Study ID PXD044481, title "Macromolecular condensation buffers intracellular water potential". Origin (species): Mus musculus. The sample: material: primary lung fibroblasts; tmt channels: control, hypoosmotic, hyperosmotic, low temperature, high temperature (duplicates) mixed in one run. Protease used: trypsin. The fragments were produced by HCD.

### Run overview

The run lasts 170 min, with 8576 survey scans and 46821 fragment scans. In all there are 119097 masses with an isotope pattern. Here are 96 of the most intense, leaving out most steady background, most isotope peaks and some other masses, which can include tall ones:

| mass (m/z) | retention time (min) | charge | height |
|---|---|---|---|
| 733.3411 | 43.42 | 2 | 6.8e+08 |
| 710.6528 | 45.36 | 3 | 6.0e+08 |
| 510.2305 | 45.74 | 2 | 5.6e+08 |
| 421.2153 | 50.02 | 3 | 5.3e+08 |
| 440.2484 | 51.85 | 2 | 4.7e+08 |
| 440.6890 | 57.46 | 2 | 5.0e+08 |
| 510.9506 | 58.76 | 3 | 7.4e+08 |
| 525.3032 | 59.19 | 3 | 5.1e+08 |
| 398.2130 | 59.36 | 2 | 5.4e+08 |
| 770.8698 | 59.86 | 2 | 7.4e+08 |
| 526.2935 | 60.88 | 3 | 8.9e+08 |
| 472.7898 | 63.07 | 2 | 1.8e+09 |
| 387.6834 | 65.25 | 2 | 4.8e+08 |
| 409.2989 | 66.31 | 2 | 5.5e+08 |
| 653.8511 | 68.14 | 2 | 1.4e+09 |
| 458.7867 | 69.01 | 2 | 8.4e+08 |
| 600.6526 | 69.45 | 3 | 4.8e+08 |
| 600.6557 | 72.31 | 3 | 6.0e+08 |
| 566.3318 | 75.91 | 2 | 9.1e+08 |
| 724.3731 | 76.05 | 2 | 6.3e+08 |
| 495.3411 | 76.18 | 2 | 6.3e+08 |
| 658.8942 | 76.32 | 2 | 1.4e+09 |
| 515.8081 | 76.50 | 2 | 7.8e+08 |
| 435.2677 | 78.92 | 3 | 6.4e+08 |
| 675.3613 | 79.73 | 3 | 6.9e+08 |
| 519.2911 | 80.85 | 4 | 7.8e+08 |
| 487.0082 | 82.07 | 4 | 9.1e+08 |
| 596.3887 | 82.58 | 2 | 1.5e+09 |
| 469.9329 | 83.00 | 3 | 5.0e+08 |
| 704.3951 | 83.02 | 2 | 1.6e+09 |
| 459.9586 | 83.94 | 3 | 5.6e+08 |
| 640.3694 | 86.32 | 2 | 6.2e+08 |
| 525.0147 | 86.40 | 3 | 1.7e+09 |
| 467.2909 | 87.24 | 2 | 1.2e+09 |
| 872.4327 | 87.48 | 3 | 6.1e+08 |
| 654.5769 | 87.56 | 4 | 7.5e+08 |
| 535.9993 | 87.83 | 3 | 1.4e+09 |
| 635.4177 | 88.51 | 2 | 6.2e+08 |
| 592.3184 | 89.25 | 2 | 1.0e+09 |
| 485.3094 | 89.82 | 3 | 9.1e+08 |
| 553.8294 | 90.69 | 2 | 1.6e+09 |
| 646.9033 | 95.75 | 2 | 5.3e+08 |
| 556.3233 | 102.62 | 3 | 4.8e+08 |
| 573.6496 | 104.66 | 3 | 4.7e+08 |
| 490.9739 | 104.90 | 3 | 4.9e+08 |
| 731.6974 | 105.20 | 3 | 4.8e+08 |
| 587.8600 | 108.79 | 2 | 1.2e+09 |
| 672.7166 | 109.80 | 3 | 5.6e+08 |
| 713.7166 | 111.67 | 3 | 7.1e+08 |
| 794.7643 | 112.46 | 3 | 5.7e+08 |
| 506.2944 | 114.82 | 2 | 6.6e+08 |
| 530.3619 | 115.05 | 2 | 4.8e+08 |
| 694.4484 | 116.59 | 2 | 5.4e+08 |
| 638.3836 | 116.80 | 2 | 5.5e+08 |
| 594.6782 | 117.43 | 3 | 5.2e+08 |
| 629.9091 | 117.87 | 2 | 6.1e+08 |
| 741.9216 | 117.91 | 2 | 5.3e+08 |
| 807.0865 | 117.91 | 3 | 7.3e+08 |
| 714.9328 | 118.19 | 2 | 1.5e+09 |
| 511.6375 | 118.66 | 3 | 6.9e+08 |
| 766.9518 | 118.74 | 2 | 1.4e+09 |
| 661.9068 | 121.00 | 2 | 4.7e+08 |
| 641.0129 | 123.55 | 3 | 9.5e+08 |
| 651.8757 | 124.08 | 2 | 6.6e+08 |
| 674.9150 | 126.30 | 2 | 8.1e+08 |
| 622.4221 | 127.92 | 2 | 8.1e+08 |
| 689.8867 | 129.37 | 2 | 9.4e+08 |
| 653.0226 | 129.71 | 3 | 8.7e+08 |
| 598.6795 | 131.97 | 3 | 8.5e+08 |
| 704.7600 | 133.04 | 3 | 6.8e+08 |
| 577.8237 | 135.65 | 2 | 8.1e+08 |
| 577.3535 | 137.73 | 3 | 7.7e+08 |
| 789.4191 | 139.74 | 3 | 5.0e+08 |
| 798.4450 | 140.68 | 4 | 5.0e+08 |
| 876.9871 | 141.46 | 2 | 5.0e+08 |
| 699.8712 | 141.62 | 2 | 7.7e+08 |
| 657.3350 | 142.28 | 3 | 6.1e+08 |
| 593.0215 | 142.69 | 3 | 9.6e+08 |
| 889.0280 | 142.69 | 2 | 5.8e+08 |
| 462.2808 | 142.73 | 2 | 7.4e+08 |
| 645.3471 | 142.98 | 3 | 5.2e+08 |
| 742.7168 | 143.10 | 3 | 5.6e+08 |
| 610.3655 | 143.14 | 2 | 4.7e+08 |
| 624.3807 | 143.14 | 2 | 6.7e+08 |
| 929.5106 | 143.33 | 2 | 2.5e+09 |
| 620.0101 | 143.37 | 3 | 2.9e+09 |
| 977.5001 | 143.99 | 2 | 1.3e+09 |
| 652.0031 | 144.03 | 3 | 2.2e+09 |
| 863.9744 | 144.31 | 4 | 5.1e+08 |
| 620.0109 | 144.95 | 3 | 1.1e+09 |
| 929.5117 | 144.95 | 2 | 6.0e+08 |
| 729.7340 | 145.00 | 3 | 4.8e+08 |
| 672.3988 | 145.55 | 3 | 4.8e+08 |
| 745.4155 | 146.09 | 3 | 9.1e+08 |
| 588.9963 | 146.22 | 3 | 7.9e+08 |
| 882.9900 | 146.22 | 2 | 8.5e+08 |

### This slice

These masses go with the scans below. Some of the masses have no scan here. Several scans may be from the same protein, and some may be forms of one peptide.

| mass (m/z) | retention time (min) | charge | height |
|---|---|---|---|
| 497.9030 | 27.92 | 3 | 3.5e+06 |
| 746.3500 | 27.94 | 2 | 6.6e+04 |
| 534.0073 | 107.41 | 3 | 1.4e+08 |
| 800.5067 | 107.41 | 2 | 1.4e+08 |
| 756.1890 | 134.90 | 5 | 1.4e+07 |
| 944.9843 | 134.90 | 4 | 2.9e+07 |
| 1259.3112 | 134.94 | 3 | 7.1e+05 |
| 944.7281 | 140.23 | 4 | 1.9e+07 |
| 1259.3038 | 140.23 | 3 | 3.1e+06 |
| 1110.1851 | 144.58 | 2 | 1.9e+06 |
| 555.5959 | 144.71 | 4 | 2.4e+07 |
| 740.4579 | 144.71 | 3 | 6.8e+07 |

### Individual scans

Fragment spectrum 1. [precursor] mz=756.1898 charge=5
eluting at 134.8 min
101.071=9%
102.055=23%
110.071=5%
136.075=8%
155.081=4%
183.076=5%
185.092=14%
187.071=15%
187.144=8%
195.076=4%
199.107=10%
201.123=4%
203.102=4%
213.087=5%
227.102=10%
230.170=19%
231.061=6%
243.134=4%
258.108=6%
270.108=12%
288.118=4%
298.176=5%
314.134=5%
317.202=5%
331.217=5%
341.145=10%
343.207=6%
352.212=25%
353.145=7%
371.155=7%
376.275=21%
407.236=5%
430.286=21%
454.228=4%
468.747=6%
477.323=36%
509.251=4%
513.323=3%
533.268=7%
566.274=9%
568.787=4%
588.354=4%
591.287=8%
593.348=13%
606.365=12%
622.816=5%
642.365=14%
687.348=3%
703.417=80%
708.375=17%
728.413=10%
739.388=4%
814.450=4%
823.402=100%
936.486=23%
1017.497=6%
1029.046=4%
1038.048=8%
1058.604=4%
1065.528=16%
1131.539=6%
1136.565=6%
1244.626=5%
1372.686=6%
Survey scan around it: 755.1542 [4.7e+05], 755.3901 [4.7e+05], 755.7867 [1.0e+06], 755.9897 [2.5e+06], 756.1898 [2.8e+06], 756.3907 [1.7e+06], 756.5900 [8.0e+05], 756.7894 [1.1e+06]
Candidate: (+229.16)-SLYDDIEAGETTLP(+15.99)GDAIHTMIENLQPETK(+229.16) isolated at M+1 - likely or (+229.16)-SLYDDIEAGETTLPGDAIHTM(+15.99)IENLQPETK(+229.16) isolated at M+1 - unlikely
Too few site-determining ions to place the modification firmly.
Labelled peaks under the best match:
376.28: y1
477.32: y2
606.37: y3
703.42: y4
352.21: y4++
1058.60: y7
317.20: b1
430.29: b2
593.35: b3
708.38: b4
823.40: b5
936.49: b6
1065.53: b7
1136.57: b8
588.35: y3-H2O
343.21: y4-H2O++
814.45: y5-NH3
407.24: y5-H2O++
185.09: internal-TT-H2O
187.07: internal-GE
199.11: internal-PE-CO
203.10: internal-TT
227.10: internal-PE
231.06: internal-DD
243.13: internal-IE
258.11: internal-EAG
270.11: internal-GET-H2O
288.12: internal-GET
101.07: immonium Q
102.06: immonium E
110.07: immonium H
136.08: immonium Y
230.17: intact tag

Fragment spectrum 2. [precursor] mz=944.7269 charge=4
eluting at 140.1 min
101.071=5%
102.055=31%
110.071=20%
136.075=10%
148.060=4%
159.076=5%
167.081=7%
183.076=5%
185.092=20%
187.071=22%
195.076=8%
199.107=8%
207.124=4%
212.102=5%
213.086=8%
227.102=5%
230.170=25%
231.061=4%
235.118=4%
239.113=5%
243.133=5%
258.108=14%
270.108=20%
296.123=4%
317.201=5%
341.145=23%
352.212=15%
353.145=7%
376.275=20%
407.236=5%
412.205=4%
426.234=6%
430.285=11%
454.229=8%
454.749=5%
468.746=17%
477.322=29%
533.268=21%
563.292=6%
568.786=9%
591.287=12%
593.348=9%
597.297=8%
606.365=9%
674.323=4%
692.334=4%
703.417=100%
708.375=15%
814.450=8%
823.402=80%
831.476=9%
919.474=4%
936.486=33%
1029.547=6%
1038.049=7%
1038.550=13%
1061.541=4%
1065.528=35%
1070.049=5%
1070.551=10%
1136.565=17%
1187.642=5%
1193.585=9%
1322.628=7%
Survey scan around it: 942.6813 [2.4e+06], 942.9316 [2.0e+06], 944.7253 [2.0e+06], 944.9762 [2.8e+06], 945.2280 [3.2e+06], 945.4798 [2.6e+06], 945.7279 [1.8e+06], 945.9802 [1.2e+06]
Candidate: (+229.16)-SLYDDIEAGETTLPGDAIHTM(+15.99)IENLQPETK(+229.16) - probable
Labelled peaks:
376.28: y1
477.32: y2
606.37: y3
703.42: y4
352.21: y4++
831.48: y5
1187.64: y8
1070.05: y17++
317.20: b1
430.29: b2
593.35: b3
708.38: b4
823.40: b5
936.49: b6
1065.53: b7
1136.57: b8
1193.59: b9
1322.63: b10
814.45: y5-NH3
407.24: y5-H2O++
1038.05: y17-CH4SO++
1061.54: y17-NH3++
159.08: internal-GE-CO
187.07: internal-GE
199.11: internal-PE-CO
227.10: internal-PE
231.06: internal-DD
239.11: internal-HT
243.13: internal-IE
258.11: internal-EAG
270.11: internal-PGD
341.15: internal-PGDA
454.23: internal-PGDAI
591.29: internal-PGDAIH
101.07: immonium Q
102.06: immonium E
110.07: immonium H
136.08: immonium Y
230.17: intact tag
1038.55: y17-CH4SO++ isotope
1070.55: y17++ isotope

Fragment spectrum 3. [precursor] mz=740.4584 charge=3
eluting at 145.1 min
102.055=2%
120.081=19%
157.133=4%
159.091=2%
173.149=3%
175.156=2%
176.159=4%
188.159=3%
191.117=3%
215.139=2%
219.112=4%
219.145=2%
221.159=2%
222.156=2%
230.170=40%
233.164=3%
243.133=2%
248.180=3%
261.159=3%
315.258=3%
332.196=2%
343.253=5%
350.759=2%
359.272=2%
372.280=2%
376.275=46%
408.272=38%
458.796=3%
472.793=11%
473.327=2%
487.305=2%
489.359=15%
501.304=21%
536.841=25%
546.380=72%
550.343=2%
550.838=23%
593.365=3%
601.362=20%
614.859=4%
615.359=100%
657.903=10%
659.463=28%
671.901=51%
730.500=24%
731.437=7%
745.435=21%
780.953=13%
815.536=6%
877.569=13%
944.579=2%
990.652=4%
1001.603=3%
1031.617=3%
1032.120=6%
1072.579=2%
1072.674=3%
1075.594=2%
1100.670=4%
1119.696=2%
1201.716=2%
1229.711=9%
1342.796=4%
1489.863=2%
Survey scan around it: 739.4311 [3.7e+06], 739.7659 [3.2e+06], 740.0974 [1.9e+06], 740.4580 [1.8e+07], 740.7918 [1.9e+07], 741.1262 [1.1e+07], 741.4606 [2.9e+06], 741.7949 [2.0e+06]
Candidate: (+229.16)-LK(+229.16)DEGVELFAIGIK(+229.16) - confident
Labelled peaks:
376.28: y1
489.36: y2
546.38: y3
659.46: y4
730.50: y5
877.57: y6
990.65: y7
1119.70: y8
343.25: b1
350.76: b2++
815.54: b3
408.27: b3++
944.58: b4
472.79: b4++
1001.60: b5
501.30: b5++
1100.67: b6
550.84: b6++
1229.71: b7
615.36: b7++
1342.80: b8
671.90: b8++
1489.86: b9
745.44: b9++
780.95: b10++
315.26: a1
1072.67: a6
1201.72: a7
191.12: internal-FA-CO
215.14: internal-EL-CO
219.11: internal-FA
233.16: internal-LF-CO
243.13: internal-EL
261.16: internal-LF
332.20: internal-LFA
102.06: immonium E
120.08: immonium F
230.17: intact tag

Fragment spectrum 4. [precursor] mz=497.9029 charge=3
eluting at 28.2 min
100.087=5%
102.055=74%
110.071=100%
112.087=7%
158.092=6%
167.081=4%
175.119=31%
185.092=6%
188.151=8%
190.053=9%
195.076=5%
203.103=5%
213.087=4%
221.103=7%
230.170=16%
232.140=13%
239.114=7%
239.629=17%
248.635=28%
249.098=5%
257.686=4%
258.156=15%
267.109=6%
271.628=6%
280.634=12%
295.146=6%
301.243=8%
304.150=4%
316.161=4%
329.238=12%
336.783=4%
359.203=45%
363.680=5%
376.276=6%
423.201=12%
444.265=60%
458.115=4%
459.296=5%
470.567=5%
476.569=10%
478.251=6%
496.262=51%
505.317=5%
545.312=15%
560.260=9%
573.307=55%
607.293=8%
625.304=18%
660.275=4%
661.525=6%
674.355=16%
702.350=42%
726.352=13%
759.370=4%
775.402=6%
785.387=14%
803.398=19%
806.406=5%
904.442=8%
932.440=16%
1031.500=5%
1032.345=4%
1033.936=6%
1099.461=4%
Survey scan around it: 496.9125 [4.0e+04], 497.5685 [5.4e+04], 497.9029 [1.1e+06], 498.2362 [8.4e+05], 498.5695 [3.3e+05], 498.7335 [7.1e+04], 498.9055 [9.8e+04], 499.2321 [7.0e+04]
Candidate: (+229.16)-VDEETEHTM(+15.99)R - confident
Labelled peaks:
175.12: y1
423.20: y3
560.26: y4
280.63: y4++
329.24: b1
444.27: b2
573.31: b3
702.35: b4
803.40: b5
932.44: b6
158.09: y1-NH3
258.16: y2-CH4SO
359.20: y3-CH4SO
496.26: y4-CH4SO
248.64: y4-CH4SO++
271.63: y4-H2O++
625.30: y5-CH4SO
726.35: y6-CH4SO
1099.46: y9-CH4SO
785.39: b5-H2O
301.24: a1
545.31: a3
674.36: a4
775.40: a5
904.44: a6
476.57: precursor-CH4SO+++
221.10: internal-HT-H2O
239.11: internal-HT
249.10: internal-EH-H2O
267.11: internal-EH
102.06: immonium E
110.07: immonium H
112.09: immonium R-NH3
230.17: intact tag

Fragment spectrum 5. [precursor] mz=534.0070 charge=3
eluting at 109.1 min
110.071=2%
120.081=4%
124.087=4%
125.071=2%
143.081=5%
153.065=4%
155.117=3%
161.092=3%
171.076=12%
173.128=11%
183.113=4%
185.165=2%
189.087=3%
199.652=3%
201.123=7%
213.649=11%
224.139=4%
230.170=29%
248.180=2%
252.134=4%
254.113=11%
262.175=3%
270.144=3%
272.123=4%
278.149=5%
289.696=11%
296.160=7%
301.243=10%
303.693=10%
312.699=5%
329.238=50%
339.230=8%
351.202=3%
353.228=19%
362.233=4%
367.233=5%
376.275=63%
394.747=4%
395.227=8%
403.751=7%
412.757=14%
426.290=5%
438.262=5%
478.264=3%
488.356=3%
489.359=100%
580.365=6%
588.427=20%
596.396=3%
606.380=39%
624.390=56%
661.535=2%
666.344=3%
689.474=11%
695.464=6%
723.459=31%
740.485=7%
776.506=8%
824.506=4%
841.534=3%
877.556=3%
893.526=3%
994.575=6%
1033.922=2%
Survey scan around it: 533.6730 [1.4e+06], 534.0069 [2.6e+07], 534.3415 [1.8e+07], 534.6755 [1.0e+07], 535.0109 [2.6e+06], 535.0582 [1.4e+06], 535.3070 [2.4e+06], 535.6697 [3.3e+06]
Candidate: (+229.16)-VPPTVTSTVLK(+229.16) - confident
Labelled peaks:
376.28: y1
489.36: y2
588.43: y3
689.47: y4
776.51: y5
877.56: y6
329.24: b1
426.29: b2
624.39: b4
723.46: b5
824.51: b6
606.38: b4-H2O
893.53: b7-H2O
994.58: b8-H2O
301.24: a1
596.40: a4
695.46: a5
161.09: internal-TS-CO
171.08: internal-TS-H2O
173.13: internal-TV-CO
183.11: internal-TV-H2O
189.09: internal-TS
201.12: internal-TV
278.15: internal-PPT-H2O
296.16: internal-PPT
395.23: internal-PPTV
230.17: intact tag

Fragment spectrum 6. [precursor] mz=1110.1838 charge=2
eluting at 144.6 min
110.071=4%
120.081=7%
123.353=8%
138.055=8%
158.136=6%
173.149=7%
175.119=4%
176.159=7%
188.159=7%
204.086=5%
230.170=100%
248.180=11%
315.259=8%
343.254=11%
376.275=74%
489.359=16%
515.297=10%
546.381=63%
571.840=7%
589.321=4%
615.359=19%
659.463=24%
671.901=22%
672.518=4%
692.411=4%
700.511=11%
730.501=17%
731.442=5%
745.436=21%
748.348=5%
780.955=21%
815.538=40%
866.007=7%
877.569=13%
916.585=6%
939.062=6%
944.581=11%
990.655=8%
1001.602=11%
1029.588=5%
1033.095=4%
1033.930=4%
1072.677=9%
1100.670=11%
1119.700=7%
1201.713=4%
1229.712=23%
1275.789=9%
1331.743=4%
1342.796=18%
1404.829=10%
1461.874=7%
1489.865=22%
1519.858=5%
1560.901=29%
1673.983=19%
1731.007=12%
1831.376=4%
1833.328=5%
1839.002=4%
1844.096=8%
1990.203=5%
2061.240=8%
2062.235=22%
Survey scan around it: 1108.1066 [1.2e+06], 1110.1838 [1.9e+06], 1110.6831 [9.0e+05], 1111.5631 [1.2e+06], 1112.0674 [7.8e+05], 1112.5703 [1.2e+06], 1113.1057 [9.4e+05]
The same neutral mass as scan 3, at another charge and at about the same time. Shared peaks include that scan's y1, y2, y3, y4, y5, y6, y7 and y8.
Candidate: (+229.16)-LK(+229.16)DEGVELFAIGIK(+229.16) - confident
Labelled peaks:
376.28: y1
489.36: y2
546.38: y3
659.46: y4
730.50: y5
877.57: y6
990.66: y7
1119.70: y8
1275.79: y10
1404.83: y11
1519.86: y12
939.06: y13++
343.25: b1
700.51: b2
815.54: b3
944.58: b4
1001.60: b5
1100.67: b6
1229.71: b7
615.36: b7++
1342.80: b8
671.90: b8++
1489.87: b9
745.44: b9++
1560.90: b10
780.96: b10++
1673.98: b11
1731.01: b12
866.01: b12++
1844.10: b13
315.26: a1
672.52: a2
916.59: a4
1072.68: a6
1201.71: a7
1461.87: a9
120.08: immonium F
230.17: intact tag

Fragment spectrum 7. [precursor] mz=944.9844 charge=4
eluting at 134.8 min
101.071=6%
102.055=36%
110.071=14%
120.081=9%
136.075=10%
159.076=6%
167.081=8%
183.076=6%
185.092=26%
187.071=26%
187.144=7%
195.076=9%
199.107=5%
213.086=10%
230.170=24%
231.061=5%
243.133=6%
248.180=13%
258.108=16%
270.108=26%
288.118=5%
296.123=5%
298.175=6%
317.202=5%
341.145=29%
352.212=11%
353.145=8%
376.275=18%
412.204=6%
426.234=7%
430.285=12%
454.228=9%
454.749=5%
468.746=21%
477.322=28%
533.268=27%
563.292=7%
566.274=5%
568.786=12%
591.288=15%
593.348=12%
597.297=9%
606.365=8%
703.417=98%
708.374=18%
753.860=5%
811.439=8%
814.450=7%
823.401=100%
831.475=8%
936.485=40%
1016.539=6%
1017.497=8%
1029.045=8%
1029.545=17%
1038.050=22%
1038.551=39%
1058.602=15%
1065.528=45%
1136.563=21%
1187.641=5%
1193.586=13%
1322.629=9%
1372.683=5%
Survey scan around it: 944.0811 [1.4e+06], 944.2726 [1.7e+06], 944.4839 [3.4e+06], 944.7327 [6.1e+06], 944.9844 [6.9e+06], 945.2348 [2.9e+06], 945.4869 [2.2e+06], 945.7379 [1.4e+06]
Candidate: (+229.16)-SLYDDIEAGETTLP(+15.99)GDAIHTMIENLQPETK(+229.16) isolated at M+1 - likely or (+229.16)-SLYDDIEAGETTLPGDAIHTM(+15.99)IENLQPETK(+229.16) isolated at M+1 - unlikely
Too few site-determining ions to place the modification firmly.
Labelled peaks under the best match:
376.28: y1
477.32: y2
606.37: y3
703.42: y4
352.21: y4++
831.48: y5
1058.60: y7
1187.64: y8
317.20: b1
430.29: b2
593.35: b3
708.37: b4
823.40: b5
936.49: b6
1065.53: b7
1136.56: b8
1193.59: b9
1322.63: b10
814.45: y5-NH3
159.08: internal-GE-CO
187.07: internal-GE
231.06: internal-DD
243.13: internal-IE
258.11: internal-EAG
270.11: internal-GET-H2O
288.12: internal-GET
101.07: immonium Q
102.06: immonium E
110.07: immonium H
136.08: immonium Y
230.17: intact tag

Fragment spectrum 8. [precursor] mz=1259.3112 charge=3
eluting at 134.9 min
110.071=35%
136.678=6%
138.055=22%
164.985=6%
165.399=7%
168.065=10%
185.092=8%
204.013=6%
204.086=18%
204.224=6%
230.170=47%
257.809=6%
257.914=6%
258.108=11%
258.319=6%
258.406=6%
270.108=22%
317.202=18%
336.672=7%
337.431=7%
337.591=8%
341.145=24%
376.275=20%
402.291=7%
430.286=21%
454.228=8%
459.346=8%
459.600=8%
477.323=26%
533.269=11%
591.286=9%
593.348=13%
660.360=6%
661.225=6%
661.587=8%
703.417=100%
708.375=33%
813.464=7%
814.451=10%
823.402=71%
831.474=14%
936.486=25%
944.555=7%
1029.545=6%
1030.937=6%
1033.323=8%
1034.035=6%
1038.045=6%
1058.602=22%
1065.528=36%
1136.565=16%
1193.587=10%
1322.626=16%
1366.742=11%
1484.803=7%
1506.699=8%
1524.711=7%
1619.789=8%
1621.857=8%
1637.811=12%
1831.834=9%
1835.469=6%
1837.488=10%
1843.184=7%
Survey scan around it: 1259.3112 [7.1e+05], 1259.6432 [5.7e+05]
The same neutral mass as scan 2, at another charge, but 5 min earlier. Recurring here: scan 2's b7, b8, b9, b10, y1, y2, y4 and y5.
Candidate: (+229.16)-SLYDDIEAGETTLPGDAIHTM(+15.99)IENLQPETK(+229.16) - probable
Labelled peaks:
376.28: y1
477.32: y2
703.42: y4
831.47: y5
944.56: y6
1058.60: y7
317.20: b1
430.29: b2
593.35: b3
708.38: b4
823.40: b5
936.49: b6
1065.53: b7
1136.57: b8
1193.59: b9
1322.63: b10
1524.71: b12
1637.81: b13
813.46: y5-H2O
814.45: y5-NH3
1484.80: y11-CH4SO
1619.79: b13-H2O
402.29: a2
258.11: internal-EAG
270.11: internal-PGD
341.15: internal-PGDA
454.23: internal-PGDAI
591.29: internal-PGDAIH
110.07: immonium H
230.17: intact tag

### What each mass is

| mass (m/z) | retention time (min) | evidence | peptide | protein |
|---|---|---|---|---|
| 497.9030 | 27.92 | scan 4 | (+229.16)-VDEETEHTM(+15.99)R | Col12a1 |
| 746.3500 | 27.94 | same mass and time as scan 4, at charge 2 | (+229.16)-VDEETEHTM(+15.99)R | Col12a1 |
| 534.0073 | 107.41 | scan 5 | (+229.16)-VPPTVTSTVLK(+229.16) | Col12a1 |
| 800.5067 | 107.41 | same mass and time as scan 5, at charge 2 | (+229.16)-VPPTVTSTVLK(+229.16) | Col12a1 |
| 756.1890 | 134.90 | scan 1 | (+229.16)-SLYDDIEAGETTLP(+15.99)GDAIHTMIENLQPETK(+229.16) isolated at M+1 (site uncertain) | Col12a1 |
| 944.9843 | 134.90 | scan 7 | (+229.16)-SLYDDIEAGETTLP(+15.99)GDAIHTMIENLQPETK(+229.16) isolated at M+1 (site uncertain) | Col12a1 |
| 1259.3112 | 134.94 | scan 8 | (+229.16)-SLYDDIEAGETTLPGDAIHTM(+15.99)IENLQPETK(+229.16) | Col12a1 |
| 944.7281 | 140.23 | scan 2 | (+229.16)-SLYDDIEAGETTLPGDAIHTM(+15.99)IENLQPETK(+229.16) | Col12a1 |
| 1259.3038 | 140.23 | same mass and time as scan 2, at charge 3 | (+229.16)-SLYDDIEAGETTLPGDAIHTM(+15.99)IENLQPETK(+229.16) | Col12a1 |
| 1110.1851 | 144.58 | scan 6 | (+229.16)-LK(+229.16)DEGVELFAIGIK(+229.16) | Col12a1 |
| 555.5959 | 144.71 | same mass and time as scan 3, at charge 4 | (+229.16)-LK(+229.16)DEGVELFAIGIK(+229.16) | Col12a1 |
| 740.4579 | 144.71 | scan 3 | (+229.16)-LK(+229.16)DEGVELFAIGIK(+229.16) | Col12a1 |

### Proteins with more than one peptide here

- Scans 1, 2, 3, 4, 5, 6, 7 and 8: 4 peptides of Collagen alpha-1(XII) chain (Col12a1, Q60847). These scans cover residues 941-970, 1004-1013, 1043-1053 and 1323-1336 of its 3120 residues.